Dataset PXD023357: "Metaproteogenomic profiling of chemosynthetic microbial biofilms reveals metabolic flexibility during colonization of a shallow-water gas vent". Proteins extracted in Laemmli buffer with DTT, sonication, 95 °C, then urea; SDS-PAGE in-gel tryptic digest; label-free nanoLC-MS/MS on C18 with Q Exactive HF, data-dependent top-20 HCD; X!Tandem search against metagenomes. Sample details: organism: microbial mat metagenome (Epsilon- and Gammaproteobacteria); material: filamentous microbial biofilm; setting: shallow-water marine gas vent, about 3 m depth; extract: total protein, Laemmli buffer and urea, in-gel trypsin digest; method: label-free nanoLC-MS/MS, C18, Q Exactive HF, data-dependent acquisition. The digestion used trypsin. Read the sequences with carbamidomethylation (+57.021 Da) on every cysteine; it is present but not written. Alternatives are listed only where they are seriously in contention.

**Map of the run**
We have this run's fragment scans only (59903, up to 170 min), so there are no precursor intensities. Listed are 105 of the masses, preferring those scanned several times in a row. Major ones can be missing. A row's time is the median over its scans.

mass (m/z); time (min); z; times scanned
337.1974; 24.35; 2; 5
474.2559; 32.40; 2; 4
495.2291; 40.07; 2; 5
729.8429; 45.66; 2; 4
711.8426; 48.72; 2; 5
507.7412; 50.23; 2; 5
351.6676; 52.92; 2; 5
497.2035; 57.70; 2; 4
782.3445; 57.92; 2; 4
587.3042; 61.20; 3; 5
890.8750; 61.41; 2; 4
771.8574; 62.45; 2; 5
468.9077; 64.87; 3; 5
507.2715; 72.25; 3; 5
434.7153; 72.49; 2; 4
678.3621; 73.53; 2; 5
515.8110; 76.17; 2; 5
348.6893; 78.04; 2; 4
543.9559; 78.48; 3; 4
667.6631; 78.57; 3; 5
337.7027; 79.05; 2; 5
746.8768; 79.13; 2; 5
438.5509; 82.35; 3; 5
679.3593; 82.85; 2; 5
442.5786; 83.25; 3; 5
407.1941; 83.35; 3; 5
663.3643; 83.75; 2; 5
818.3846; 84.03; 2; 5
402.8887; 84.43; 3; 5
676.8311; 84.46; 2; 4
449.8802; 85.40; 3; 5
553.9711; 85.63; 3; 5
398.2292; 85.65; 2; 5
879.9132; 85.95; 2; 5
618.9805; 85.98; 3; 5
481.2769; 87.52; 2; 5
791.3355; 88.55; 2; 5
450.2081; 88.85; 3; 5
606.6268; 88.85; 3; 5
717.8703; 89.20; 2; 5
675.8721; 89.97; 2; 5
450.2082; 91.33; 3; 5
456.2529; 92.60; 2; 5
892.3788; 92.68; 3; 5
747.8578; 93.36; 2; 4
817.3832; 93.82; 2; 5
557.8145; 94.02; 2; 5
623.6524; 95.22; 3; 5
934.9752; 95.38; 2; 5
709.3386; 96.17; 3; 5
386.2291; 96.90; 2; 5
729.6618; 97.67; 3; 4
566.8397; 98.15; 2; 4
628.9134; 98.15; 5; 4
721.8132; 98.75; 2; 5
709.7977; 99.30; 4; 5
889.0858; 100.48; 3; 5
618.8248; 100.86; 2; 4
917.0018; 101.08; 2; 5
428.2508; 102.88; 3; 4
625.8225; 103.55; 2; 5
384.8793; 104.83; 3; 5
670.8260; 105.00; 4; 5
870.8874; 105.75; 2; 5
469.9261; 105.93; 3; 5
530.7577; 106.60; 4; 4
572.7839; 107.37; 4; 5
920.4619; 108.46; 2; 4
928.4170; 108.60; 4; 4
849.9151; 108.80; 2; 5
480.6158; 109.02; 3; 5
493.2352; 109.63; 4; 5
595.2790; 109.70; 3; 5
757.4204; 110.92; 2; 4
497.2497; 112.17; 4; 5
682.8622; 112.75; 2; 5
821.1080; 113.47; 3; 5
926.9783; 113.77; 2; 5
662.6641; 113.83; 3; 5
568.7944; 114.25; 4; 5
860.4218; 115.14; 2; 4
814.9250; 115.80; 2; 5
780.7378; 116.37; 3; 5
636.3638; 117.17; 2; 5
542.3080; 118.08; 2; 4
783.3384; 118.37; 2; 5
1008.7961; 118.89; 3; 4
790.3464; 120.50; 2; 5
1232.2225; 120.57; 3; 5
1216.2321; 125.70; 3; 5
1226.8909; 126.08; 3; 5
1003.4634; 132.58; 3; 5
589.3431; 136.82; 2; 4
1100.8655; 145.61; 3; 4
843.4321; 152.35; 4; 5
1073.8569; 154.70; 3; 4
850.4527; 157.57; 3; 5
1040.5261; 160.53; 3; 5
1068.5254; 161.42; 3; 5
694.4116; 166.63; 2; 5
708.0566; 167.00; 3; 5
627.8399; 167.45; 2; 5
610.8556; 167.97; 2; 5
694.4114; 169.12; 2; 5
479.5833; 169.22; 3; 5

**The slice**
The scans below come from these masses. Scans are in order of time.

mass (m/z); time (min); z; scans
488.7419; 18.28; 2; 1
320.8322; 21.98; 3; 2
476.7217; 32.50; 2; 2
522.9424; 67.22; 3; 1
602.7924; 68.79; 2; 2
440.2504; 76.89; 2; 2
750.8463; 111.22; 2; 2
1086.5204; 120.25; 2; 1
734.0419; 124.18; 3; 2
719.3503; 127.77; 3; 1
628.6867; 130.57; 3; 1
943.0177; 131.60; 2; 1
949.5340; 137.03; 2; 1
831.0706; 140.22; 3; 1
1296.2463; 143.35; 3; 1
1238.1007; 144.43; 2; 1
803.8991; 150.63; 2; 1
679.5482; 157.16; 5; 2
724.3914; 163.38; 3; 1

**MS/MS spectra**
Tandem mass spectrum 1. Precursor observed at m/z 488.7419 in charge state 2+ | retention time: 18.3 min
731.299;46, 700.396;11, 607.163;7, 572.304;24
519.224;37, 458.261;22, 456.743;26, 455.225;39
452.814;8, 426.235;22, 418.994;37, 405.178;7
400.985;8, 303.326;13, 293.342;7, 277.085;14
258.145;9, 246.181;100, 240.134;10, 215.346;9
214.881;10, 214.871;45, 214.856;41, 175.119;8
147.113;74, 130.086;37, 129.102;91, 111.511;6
Peak assignments: 147.113 = y1 +K, 246.181 = y2 +V, 458.261 = y4 +PD, 572.304 = y5 +N, 700.396 = y6 +K, 277.085 = b2 +M(ox)E, 405.178 = b3 +K, 519.224 = b4 +N, 731.299 = b6 +PD, 129.102 = y1-H2O, 130.086 = y1-NH3, 455.225 = b4-CH4SO, 456.743 = p-CH4SO^2, 240.134 = internal EK-H2O, 258.145 = internal EK
Possible peptides:
1. M(ox)EKNPDVK 99%

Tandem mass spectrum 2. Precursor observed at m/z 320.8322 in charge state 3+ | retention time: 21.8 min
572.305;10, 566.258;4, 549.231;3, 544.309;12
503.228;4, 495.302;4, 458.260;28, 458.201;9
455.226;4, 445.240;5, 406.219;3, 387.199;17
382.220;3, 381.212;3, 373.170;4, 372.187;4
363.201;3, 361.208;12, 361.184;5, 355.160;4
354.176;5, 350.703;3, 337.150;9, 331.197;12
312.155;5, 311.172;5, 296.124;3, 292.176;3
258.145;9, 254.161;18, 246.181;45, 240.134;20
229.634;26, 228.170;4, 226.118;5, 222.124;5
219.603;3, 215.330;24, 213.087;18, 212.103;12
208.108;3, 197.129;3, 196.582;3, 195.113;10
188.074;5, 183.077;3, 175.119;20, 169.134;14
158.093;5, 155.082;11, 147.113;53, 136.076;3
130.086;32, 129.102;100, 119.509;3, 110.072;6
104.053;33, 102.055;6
Against scan 1, the neutral mass is about 15.99 Da lighter. The peaks in common include that scan's y1, y2, y4 and y5. Shifted by that mass: that scan's b4 to 503.228.
Peak assignments: 147.113 = y1 +K, 246.181 = y2 +V, 361.208 = y3 +D, 458.260 = y4 +P, 229.634 = y4^2, 572.305 = y5 +N, 350.703 = y6^2 +K, 503.228 = b4, 129.102 = y1-H2O, 130.086 = y1-NH3, 228.170 = y2-H2O, 406.219 = y7-H2O^2, 312.155 = internal PDV, 354.176 = internal EKN-H2O, 372.187 = internal EKN, 455.226 = internal KNPD, 102.055 = immonium E, 104.053 = immonium M
Possible peptides:
1. MEKNPDVK 99%

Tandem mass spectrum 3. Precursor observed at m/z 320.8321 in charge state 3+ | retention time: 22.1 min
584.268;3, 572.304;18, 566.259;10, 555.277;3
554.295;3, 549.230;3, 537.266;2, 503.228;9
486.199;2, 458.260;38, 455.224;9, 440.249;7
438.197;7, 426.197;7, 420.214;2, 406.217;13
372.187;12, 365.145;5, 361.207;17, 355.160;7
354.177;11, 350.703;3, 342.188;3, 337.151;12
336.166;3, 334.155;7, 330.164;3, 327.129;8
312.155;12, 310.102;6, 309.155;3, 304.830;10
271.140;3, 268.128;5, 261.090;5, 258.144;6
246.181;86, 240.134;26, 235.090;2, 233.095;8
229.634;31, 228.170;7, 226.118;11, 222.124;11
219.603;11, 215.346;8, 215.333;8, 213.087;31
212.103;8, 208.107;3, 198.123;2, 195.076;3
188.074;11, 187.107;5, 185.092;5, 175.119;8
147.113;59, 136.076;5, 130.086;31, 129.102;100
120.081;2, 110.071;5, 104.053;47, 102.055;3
The same precursor as scan 2 and at about the same time. Recurring here: scan 2's b4, y1, y2, y3, y4, y4^2, y5 and y6^2.
Peak assignments: 147.113 = y1 +K, 246.181 = y2 +V, 361.207 = y3 +D, 458.260 = y4 +P, 229.634 = y4^2, 572.304 = y5 +N, 350.703 = y6^2 +K, 261.090 = b2 +ME, 503.228 = b4 +KN, 129.102 = y1-H2O, 130.086 = y1-NH3, 228.170 = y2-H2O, 440.249 = y4-H2O, 554.295 = y5-H2O, 555.277 = y5-NH3, 342.188 = y6-NH3^2, 406.217 = y7-H2O^2, 486.199 = b4-NH3, 233.095 = a2, 185.092 = internal PD-CO, 212.103 = internal NP, 213.087 = internal PD, 240.134 = internal EK-H2O, 258.144 = internal EK, 312.155 = internal PDV, 327.129 = internal NPD, 354.177 = internal EKN-H2O, 372.187 = internal EKN, 426.197 = internal NPDV, 455.224 = internal KNPD, 102.055 = immonium E, 104.053 = immonium M
Possible peptides:
1. MEKNPDVK 99%

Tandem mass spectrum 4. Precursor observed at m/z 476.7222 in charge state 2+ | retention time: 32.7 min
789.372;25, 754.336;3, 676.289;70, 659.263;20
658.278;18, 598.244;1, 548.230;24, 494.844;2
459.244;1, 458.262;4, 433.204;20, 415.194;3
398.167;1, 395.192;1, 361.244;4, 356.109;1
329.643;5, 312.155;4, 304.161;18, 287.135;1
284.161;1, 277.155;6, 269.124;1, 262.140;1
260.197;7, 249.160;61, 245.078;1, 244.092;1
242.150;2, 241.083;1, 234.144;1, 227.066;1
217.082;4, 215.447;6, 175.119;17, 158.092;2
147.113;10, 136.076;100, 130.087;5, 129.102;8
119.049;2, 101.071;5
Peak assignments: 175.119 = y1 +R, 304.161 = y2 +E, 433.204 = y3 +E, 548.230 = y4 +D, 676.289 = y5 +Q, 789.372 = y6 +L, 395.192 = y6^2, 277.155 = b2 +YL, 158.092 = y1-NH3, 287.135 = y2-NH3, 415.194 = y3-H2O, 658.278 = y5-H2O, 659.263 = y5-NH3, 329.643 = y5-H2O^2, 249.160 = a2, 217.082 = internal DE-CO, 227.066 = internal DE-H2O, 242.150 = internal LQ, 244.092 = internal QD, 245.078 = internal DE, 101.071 = immonium Q, 136.076 = immonium Y
Possible peptides:
1. YLQDEER 98%

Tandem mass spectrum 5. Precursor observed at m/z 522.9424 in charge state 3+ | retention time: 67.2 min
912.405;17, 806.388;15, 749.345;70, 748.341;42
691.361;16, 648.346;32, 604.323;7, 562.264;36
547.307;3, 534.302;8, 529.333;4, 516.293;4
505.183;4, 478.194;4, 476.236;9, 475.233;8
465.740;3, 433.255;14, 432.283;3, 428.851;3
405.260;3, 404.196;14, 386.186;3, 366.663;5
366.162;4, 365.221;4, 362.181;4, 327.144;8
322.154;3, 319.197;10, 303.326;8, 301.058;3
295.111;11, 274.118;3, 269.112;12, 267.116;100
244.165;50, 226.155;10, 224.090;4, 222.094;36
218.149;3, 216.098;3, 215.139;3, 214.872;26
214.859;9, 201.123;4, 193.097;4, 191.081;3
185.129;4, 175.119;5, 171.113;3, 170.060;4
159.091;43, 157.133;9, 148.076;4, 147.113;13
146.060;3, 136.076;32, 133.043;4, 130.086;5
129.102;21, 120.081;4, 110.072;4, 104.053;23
Peak assignments: 147.113 = y1 +K, 218.149 = y2 +A, 319.197 = y3 +T, 432.283 = y4 +I, 547.307 = y5 +D, 691.361 = y7 +SG, 806.388 = y8 +D, 433.255 = b3 +RYI, 534.302 = b4 +T, 648.346 = b5 +N, 129.102 = y1-H2O, 130.086 = y1-NH3, 201.123 = y2-NH3, 516.293 = b4-H2O, 405.260 = a3, 136.076 = immonium Y
Possible peptides:
1. RYITNLDSGDITAK 99%

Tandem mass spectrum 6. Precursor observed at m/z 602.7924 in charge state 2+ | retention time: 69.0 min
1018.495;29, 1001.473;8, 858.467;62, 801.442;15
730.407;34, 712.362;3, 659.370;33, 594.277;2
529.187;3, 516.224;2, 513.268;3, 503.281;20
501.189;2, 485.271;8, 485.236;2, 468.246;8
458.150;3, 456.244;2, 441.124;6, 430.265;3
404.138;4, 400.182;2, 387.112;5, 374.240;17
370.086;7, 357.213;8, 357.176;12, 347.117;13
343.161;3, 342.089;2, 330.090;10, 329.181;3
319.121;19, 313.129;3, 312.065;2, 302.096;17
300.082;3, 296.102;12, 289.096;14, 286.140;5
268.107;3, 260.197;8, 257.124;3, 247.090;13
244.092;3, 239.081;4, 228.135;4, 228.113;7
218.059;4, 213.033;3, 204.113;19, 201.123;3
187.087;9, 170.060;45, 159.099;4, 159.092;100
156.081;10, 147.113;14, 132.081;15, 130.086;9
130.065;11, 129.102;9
Peak assignments: 147.113 = y1 +K, 260.197 = y2 +I, 374.240 = y3 +N, 503.281 = y4 +E, 659.370 = y6 +GV, 730.407 = y7 +A, 801.442 = y8 +A, 858.467 = y9 +G, 1018.495 = y10 +C, 347.117 = b2 +WC, 404.138 = b3 +G, 129.102 = y1-H2O, 130.086 = y1-NH3, 357.213 = y3-NH3, 485.271 = y4-H2O, 1001.473 = y10-NH3, 319.121 = a2, 594.277 = p-NH3^2, 218.059 = internal CG, 228.135 = internal NI, 244.092 = internal EN, 257.124 = internal GAAG, 286.140 = internal GVE, 289.096 = internal CGA, 343.161 = internal VEN, 357.176 = internal ENI, 400.182 = internal GVEN, 456.244 = internal VENI, 159.092 = immonium W
Possible peptides:
1. WCGAAGVENIK 99%

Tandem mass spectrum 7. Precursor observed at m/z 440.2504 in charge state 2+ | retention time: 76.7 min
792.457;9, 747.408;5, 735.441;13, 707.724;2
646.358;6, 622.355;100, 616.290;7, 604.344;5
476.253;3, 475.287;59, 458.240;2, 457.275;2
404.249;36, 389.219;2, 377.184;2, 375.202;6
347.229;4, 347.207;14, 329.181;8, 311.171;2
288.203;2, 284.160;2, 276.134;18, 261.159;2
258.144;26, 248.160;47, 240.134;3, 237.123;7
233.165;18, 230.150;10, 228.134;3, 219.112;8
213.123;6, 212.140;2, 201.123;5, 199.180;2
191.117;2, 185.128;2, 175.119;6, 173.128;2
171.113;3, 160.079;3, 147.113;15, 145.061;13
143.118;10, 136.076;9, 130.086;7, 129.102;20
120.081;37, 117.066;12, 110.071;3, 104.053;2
Peak assignments: 147.113 = y1 +K, 248.160 = y2 +T, 347.229 = y3 +V, 404.249 = y4 +G, 475.287 = y5 +A, 622.355 = y6 +F, 735.441 = y7 +L, 792.457 = y8 +G, 145.061 = b2 +SG, 258.144 = b3 +L, 476.253 = b5 +FA, 129.102 = y1-H2O, 130.086 = y1-NH3, 457.275 = y5-H2O, 604.344 = y6-H2O, 240.134 = b3-H2O, 458.240 = b5-H2O, 117.066 = a2, 230.150 = a3, 143.118 = internal GL-CO, 171.113 = internal GL, 173.128 = internal VT-CO, 191.117 = internal FA-CO, 201.123 = internal VT, 219.112 = internal FA, 228.134 = internal AGV, 233.165 = internal LF-CO, 261.159 = internal LF, 276.134 = internal FAG, 329.181 = internal AGVT, 375.202 = internal FAGV, 389.219 = internal GLFA, 120.081 = immonium F
Possible peptides:
1. SGLFAGVTK 99%

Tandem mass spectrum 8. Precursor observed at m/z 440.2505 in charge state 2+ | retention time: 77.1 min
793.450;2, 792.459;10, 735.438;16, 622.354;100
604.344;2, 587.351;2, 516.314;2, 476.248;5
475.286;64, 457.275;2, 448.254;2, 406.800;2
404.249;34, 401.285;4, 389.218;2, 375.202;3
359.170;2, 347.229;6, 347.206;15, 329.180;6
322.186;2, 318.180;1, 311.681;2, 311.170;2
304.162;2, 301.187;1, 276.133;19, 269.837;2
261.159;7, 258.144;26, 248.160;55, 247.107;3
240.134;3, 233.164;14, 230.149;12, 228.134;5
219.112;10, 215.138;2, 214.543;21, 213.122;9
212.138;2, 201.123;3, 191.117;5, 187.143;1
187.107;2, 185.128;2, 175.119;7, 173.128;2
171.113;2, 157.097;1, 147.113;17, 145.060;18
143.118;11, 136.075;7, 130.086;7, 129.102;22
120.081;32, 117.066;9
Same precursor as scan 7 and at about the same time. Recurring here: that scan's y1, y2, y3, y4, y5, y6, y7 and y8.
Peak assignments: 147.113 = y1 +K, 248.160 = y2 +T, 347.229 = y3 +V, 404.249 = y4 +G, 475.286 = y5 +A, 622.354 = y6 +F, 311.681 = y6^2, 735.438 = y7 +L, 792.459 = y8 +G, 145.060 = b2 +SG, 258.144 = b3 +L, 476.248 = b5 +FA, 129.102 = y1-H2O, 130.086 = y1-NH3, 457.275 = y5-H2O, 604.344 = y6-H2O, 240.134 = b3-H2O, 117.066 = a2, 230.149 = a3, 448.254 = a5, 143.118 = internal GL-CO, 157.097 = internal GV, 171.113 = internal GL, 173.128 = internal VT-CO, 191.117 = internal FA-CO, 201.123 = internal VT, 219.112 = internal FA, 228.134 = internal AGV, 233.164 = internal LF-CO, 261.159 = internal LF, 276.133 = internal FAG, 318.180 = internal GLF, 329.180 = internal AGVT, 375.202 = internal FAGV, 389.218 = internal GLFA, 120.081 = immonium F
Possible peptides:
1. SGLFAGVTK 99%

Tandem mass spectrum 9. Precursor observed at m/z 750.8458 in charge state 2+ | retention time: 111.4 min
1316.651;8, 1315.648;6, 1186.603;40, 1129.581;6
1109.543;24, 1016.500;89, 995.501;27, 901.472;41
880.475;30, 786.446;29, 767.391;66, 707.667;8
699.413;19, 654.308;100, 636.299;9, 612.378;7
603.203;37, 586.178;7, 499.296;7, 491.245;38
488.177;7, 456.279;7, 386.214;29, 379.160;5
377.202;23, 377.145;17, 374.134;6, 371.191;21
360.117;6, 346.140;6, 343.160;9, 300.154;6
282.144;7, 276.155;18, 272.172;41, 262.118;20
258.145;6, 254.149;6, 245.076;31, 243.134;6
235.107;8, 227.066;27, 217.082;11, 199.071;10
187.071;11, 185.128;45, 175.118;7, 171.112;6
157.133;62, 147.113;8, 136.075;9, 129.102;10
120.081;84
Peak assignments: 147.113 = y1 +K, 276.155 = y2 +E, 377.202 = y3 +T, 491.245 = y4 +N, 654.308 = y5 +Y, 767.391 = y6 +I, 880.475 = y7 +L, 995.501 = y8 +D, 1109.543 = y9 +N, 245.076 = b2 +ED, 129.102 = y1-H2O, 258.145 = y2-H2O, 636.299 = y5-H2O, 227.066 = b2-H2O, 374.134 = b3-H2O, 488.177 = b4-H2O, 603.203 = b5-H2O, 217.082 = a2, 262.118 = internal FN, 343.160 = internal NDL, 377.145 = internal DFN, 379.160 = internal YNT, 120.081 = immonium F, 136.075 = immonium Y
Possible peptides:
1. EDFNDLIYNTEK 99%

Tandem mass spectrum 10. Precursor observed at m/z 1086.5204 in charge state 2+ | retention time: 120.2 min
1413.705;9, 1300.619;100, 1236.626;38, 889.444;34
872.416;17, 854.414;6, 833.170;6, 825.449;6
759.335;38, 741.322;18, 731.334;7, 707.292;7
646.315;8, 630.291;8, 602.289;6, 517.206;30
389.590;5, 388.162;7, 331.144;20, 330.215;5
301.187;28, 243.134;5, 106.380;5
Peak assignments: 301.187 = y3 +PGK, 889.444 = y9, 602.289 = y12^2 +ANE, 1300.619 = y13 +P, 1413.705 = y14 +I, 331.144 = b3 +CGL, 388.162 = b4 +G, 517.206 = b5 +E, 630.291 = b6 +I, 759.335 = b7 +E, 872.416 = b8 +I, 825.449 = y9-CH4SO, 1236.626 = y13-CH4SO, 741.322 = b7-H2O, 854.414 = b8-H2O, 731.334 = a7, 243.134 = internal EI
Possible peptides:
1. CGLGEIEIPANEPGSSIM(ox)PGK 90%

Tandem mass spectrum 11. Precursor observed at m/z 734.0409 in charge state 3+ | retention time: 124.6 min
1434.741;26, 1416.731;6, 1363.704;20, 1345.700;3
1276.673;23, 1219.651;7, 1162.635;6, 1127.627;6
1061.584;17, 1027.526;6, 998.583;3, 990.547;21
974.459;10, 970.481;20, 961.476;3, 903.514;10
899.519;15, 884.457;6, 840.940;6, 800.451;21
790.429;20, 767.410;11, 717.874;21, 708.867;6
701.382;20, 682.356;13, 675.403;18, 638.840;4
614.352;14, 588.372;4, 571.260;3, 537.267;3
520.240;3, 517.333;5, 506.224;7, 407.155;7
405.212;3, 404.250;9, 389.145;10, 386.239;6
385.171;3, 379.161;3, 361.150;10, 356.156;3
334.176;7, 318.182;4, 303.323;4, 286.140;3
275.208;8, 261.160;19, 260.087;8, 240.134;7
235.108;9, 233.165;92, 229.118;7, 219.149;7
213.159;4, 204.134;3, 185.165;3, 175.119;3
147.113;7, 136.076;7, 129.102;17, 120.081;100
Peak assignments: 147.113 = y1 +K, 275.208 = y2 +K, 404.250 = y3 +E, 517.333 = y4 +I, 588.372 = y5 +A, 675.403 = y6 +S, 790.429 = y7 +D, 903.514 = y8 +L, 990.547 = y9 +S, 1061.584 = y10 +A, 1162.635 = y11 +T, 1219.651 = y12 +G, 1276.673 = y13 +G, 638.840 = y13^2, 1363.704 = y14 +S, 682.356 = y14^2, 1434.741 = y15 +A, 717.874 = y15^2, 767.410 = y16^2 +V, 840.940 = y17^2 +F, 884.457 = y18^2 +S, 970.481 = y20^2 +GN(deam), 261.160 = b2 +FL, 318.182 = b3 +G, 520.240 = b5 +N(deam)S, 129.102 = y1-H2O, 386.239 = y3-H2O, 1345.700 = y14-H2O, 1416.731 = y15-H2O, 708.867 = y15-H2O^2, 961.476 = y20-H2O^2, 233.165 = a2, 229.118 = internal LD, 235.108 = internal SF, 260.087 = internal GN(deam)S, 286.140 = internal LGN(deam), 334.176 = internal SFV, 405.212 = internal SFVA, 407.155 = internal GN(deam)SF, 120.081 = immonium F
Possible peptides:
1. FLGN(deam)SFVASGGTASLDSAIEKK 99%

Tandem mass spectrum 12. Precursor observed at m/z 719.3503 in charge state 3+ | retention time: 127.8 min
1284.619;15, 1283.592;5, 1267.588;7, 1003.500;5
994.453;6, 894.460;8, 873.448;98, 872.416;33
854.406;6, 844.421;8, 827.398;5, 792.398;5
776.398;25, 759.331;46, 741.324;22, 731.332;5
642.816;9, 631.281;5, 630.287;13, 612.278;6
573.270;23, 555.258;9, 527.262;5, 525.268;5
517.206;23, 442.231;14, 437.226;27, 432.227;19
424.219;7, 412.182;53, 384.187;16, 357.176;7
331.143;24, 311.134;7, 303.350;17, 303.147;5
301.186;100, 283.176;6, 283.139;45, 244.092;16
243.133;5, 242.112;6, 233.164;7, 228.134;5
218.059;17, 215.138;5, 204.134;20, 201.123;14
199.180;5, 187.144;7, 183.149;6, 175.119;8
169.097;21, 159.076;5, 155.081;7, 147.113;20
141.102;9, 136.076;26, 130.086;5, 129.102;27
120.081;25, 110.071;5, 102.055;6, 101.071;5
Relative to scan 10, the neutral mass is about 16.00 Da lighter. The peaks in common include scan 10's b3, b5, b6, b7, b8 and y3. Shifted by that mass: that scan's y9 to 873.448, y13 to 1284.619.
Peak assignments: 147.113 = y1 +K, 204.134 = y2 +G, 301.186 = y3 +P, 432.227 = y4 +M, 776.398 = y8, 873.448 = y9 +P, 437.226 = y9^2, 1284.619 = y13, 642.816 = y13^2, 218.059 = b2 +CG, 331.143 = b3 +L, 517.206 = b5 +GE, 630.287 = b6 +I, 759.331 = b7 +E, 872.416 = b8 +I, 1283.592 = b12, 129.102 = y1-H2O, 130.086 = y1-NH3, 283.176 = y3-H2O, 1267.588 = y13-NH3, 612.278 = b6-H2O, 741.324 = b7-H2O, 854.406 = b8-H2O, 303.147 = a3, 844.421 = a8, 141.102 = internal PA-CO, 155.081 = internal PG, 169.097 = internal PA, 201.123 = internal SI, 215.138 = internal EI-CO, 228.134 = internal GLG, 242.112 = internal PGS, 243.133 = internal EI, 244.092 = internal NE, 283.139 = internal PAN, 357.176 = internal GLGE, 412.182 = internal PANE, 442.231 = internal PGSSI, 573.270 = internal PGSSIM, 102.055 = immonium E
Possible peptides:
1. CGLGEIEIPANEPGSSIMPGK 99%

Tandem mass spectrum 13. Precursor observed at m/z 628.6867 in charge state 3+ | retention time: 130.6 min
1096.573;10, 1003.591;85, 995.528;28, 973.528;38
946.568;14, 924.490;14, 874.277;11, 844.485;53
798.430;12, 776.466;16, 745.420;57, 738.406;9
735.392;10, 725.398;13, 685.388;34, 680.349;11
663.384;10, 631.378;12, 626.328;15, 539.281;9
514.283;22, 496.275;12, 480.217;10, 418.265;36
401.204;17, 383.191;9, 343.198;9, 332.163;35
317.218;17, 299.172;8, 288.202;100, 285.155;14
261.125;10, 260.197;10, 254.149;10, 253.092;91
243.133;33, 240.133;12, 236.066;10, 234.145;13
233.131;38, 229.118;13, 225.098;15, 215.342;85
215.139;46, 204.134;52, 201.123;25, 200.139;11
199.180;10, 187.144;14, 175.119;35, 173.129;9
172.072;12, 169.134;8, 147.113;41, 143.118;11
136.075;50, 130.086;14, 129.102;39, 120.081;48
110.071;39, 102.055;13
Peak assignments: 147.113 = y1 +K, 204.134 = y2 +G, 317.218 = y3 +I, 418.265 = y4 +T, 631.378 = y6 +NV, 745.420 = y7 +N, 844.485 = y8 +V, 973.528 = y9 +E, 243.133 = b2 +IE, 401.204 = b4 +GT, 514.283 = b5 +L, 798.430 = b8 +IGN, 129.102 = y1-H2O, 130.086 = y1-NH3, 201.123 = y4-NH3^2, 383.191 = b4-H2O, 496.275 = b5-H2O, 215.139 = a2, 285.155 = internal IGN, 102.055 = immonium E
Possible peptides:
1. IEGTLIGNIEVNNVTIGK 75%
2. IEGTLLGNIEVNNVTIGK 25%

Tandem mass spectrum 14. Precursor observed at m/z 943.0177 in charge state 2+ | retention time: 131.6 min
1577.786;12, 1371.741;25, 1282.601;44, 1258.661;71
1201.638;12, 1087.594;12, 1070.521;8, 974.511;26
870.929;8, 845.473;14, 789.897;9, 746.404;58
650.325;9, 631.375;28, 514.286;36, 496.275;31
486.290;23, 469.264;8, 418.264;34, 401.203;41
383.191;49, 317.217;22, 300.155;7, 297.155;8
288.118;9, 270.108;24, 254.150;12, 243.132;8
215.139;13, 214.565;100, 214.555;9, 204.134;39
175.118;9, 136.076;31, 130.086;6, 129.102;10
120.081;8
Peak assignments: 204.134 = y2 +GK, 317.217 = y3 +I, 418.264 = y4 +T, 631.375 = y6 +NV, 746.404 = y7 +N(deam), 845.473 = y8 +V, 974.511 = y9 +E, 1087.594 = y10 +I, 1201.638 = y11 +N, 1258.661 = y12 +G, 1371.741 = y13 +I, 243.132 = b2 +IE, 300.155 = b3 +G, 401.203 = b4 +T, 514.286 = b5 +L, 129.102 = y1-H2O, 130.086 = y1-NH3, 383.191 = b4-H2O, 496.275 = b5-H2O, 215.139 = a2, 486.290 = a5, 270.108 = internal EGT-H2O, 288.118 = internal EGT
Possible peptides:
1. IEGTLIGNIEVN(deam)NVTIGK 75%
2. IEGTLLGNIEVN(deam)NVTIGK 25%

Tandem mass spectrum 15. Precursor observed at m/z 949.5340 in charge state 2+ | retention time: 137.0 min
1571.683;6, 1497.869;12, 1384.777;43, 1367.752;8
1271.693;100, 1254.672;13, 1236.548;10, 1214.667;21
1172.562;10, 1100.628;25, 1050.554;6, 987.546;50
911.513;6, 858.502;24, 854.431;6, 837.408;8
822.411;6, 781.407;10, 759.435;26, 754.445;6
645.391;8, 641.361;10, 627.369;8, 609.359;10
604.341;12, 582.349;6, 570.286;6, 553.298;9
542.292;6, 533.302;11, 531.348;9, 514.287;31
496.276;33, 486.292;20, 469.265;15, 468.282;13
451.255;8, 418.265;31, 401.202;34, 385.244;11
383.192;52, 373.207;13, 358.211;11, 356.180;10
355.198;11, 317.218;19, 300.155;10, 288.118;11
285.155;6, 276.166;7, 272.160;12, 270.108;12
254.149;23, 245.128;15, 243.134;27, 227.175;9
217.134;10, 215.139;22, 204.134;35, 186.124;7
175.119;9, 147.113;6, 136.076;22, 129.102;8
Peak assignments: no assignments
Possible peptides: no peptide assigned

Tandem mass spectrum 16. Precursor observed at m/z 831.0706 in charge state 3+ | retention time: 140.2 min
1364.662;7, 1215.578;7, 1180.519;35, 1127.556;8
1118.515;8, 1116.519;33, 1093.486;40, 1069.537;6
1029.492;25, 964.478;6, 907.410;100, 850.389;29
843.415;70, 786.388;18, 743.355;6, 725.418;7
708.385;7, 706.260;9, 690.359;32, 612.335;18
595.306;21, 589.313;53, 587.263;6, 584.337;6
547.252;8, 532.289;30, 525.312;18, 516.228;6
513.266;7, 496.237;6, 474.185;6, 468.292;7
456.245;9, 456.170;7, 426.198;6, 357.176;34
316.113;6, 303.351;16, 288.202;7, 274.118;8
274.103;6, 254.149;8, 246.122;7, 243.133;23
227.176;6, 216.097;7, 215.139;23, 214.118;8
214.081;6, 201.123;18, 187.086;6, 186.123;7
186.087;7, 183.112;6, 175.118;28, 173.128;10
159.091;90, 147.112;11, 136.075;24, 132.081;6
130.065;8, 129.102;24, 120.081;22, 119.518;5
Peak assignments: 175.118 = y1 +R, 288.202 = y2 +L, 532.289 = y4 +PM(ox), 589.313 = y5 +G, 690.359 = y6 +T, 850.389 = y7 +C, 907.410 = y8 +G, 1093.486 = y9 +W, 547.252 = y9^2, 1180.519 = y10 +S, 243.133 = b2 +LE, 357.176 = b3 +N, 456.245 = b4 +V, 513.266 = b5 +G, 612.335 = b6 +V, 725.418 = b7 +L, 1127.556 = b11, 468.292 = y4-CH4SO, 525.312 = y5-CH4SO, 786.388 = y7-CH4SO, 843.415 = y8-CH4SO, 1029.492 = y9-CH4SO, 1116.519 = y21-NH3^2, 496.237 = b5-NH3, 595.306 = b6-NH3, 708.385 = b7-NH3, 215.139 = a2, 584.337 = a6, 173.128 = internal LS-CO, 183.112 = internal LS-H2O, 186.123 = internal NV-CO, 201.123 = internal LS, 214.118 = internal NV, 246.122 = internal SW-CO, 274.118 = internal SW, 316.113 = internal AED, 159.091 = immonium W
Possible peptides:
1. LENVGVLSAEDALSWGCTGPM(ox)LR 99%

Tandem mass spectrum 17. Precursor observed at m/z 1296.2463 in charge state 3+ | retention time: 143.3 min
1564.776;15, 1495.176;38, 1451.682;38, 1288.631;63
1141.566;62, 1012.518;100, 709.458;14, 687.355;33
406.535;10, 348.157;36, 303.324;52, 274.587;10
Peak assignments: 687.355 = y5, 1012.518 = y8 +PID, 1141.566 = y9 +E, 1288.631 = y10 +F, 1451.682 = y11 +Y, 1564.776 = y12 +L, 348.157 = b3 +SIM(ox)
Possible peptides:
1. SIM(ox)YNCNPETVSTDYDTSDILYFEPIDFEHVR 60%
2. something else 40%

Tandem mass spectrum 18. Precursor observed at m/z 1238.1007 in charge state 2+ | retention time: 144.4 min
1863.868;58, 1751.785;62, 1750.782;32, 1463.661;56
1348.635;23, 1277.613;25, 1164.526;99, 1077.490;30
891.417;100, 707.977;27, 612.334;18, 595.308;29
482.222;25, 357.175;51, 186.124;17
Relative to scan 16, the neutral mass is about 16.00 Da lighter. The peaks in common include that scan's b3 and b6. Moved by the same mass: that scan's y8 to 891.417, y9 to 1077.490, y10 to 1164.526.
Peak assignments: 891.417 = y8, 1077.490 = y9 +W, 1164.526 = y10 +S, 1277.613 = y11 +L, 1348.635 = y12 +A, 1463.661 = y13 +D, 1750.782 = y16 +SAE, 1863.868 = y17 +L, 357.175 = b3 +LEN, 612.334 = b6 +VGV, 595.308 = b6-NH3, 1751.785 = y16 13C
Possible peptides:
1. LENVGVLSAEDALSWGCTGPMLR 90%

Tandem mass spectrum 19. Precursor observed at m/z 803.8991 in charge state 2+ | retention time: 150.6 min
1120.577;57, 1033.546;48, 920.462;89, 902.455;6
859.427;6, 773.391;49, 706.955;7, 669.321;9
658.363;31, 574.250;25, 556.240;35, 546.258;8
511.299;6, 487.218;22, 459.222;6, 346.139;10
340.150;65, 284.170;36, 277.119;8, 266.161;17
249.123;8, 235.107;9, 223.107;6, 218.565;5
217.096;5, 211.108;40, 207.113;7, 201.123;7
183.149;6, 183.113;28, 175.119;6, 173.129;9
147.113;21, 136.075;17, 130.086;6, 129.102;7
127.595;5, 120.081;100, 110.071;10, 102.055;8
Peak assignments: 147.113 = y1 +K, 284.170 = y2 +H, 511.299 = y4 +NL, 658.363 = y5 +F, 773.391 = y6 +D, 920.462 = y7 +F, 1033.546 = y8 +L, 1120.577 = y9 +S, 211.108 = b2 +(pyro)-QV, 340.150 = b3 +E, 487.218 = b4 +F, 574.250 = b5 +S, 129.102 = y1-H2O, 130.086 = y1-NH3, 266.161 = y2-H2O, 902.455 = y7-H2O, 556.240 = b5-H2O, 669.321 = b6-H2O, 183.113 = a2, 459.222 = a4, 546.258 = a5, 173.129 = internal SL-CO, 201.123 = internal SL, 207.113 = internal FS-CO, 217.096 = internal FS-H2O, 235.107 = internal FS, 249.123 = internal EF-CO, 277.119 = internal EF, 102.055 = immonium E, 110.071 = immonium H, 120.081 = immonium F
Possible peptides:
1. (pyro)-QVEFSLFDFNLHK 99%

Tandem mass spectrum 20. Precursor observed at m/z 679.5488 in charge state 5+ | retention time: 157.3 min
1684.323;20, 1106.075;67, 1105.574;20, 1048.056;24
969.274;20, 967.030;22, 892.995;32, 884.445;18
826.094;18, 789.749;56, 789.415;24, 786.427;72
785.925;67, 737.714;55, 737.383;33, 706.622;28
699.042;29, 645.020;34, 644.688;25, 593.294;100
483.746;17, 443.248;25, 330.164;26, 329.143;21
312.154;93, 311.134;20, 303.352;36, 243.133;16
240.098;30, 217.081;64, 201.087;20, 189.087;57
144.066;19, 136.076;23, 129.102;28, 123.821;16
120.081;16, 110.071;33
Peak assignments: 593.294 = y5, 483.746 = y8^2 +HHV, 785.925 = y14^2, 892.995 = y16^2 +TI, 644.688 = y17^3 +F, 1048.056 = y18^2 +Y, 699.042 = y18^3, 1105.574 = y19^2 +D, 737.383 = y19^3, 789.415 = y21^3 +GV, 217.081 = b2 +DT, 330.164 = b3 +L, 443.248 = b4 +I, 129.102 = y1-H2O, 312.154 = b3-H2O, 189.087 = a2, 201.087 = internal AE, 243.133 = internal IE, 311.134 = internal EQA-H2O, 329.143 = internal EQA, 110.071 = immonium H, 120.081 = immonium F, 136.076 = immonium Y, 645.020 = y17^3 13C, 737.714 = y19^3 13C, 786.427 = y14^2 13C, 789.749 = y21^3 13C
Possible peptides:
1. DTLIEQAEQGVDYFTIHAGLLLHHVPM(ox)TTK 90%

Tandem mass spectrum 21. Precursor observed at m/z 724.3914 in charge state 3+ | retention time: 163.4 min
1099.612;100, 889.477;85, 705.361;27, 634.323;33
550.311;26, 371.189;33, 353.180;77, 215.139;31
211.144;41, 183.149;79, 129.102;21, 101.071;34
Peak assignments: 634.323 = y5, 705.361 = y6 +A, 353.180 = y6^2, 889.477 = y8 +AL, 1099.612 = y10 +PL, 550.311 = y10^2, 371.189 = b3 +ELQ, 129.102 = y1-H2O, 215.139 = a2, 183.149 = internal PI-CO, 211.144 = internal PI, 101.071 = immonium Q
Possible peptides:
1. ELQFPIWGTPLALAMIENK 90%

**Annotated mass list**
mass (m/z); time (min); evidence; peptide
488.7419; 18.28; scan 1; M(ox)EKNPDVK
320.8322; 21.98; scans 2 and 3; MEKNPDVK
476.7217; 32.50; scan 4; YLQDEER
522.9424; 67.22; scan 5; RYITNLDSGDITAK
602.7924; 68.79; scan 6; WCGAAGVENIK
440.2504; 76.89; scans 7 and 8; SGLFAGVTK
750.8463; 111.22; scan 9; EDFNDLIYNTEK
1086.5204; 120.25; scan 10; CGLGEIEIPANEPGSSIM(ox)PGK
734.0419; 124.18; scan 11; FLGN(deam)SFVASGGTASLDSAIEKK
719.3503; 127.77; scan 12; CGLGEIEIPANEPGSSIMPGK
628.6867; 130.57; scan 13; IEGTLIGNIEVNNVTIGK (I or L uncertain)
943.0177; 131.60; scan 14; IEGTLIGNIEVN(deam)NVTIGK (I or L uncertain)
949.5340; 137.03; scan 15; unknown
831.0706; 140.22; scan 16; LENVGVLSAEDALSWGCTGPM(ox)LR
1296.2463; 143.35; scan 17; SIM(ox)YNCNPETVSTDYDTSDILYFEPIDFEHVR (uncertain)
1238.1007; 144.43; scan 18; LENVGVLSAEDALSWGCTGPMLR
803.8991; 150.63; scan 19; (pyro)-QVEFSLFDFNLHK
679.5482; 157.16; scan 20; DTLIEQAEQGVDYFTIHAGLLLHHVPM(ox)TTK
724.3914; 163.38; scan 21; ELQFPIWGTPLALAMIENK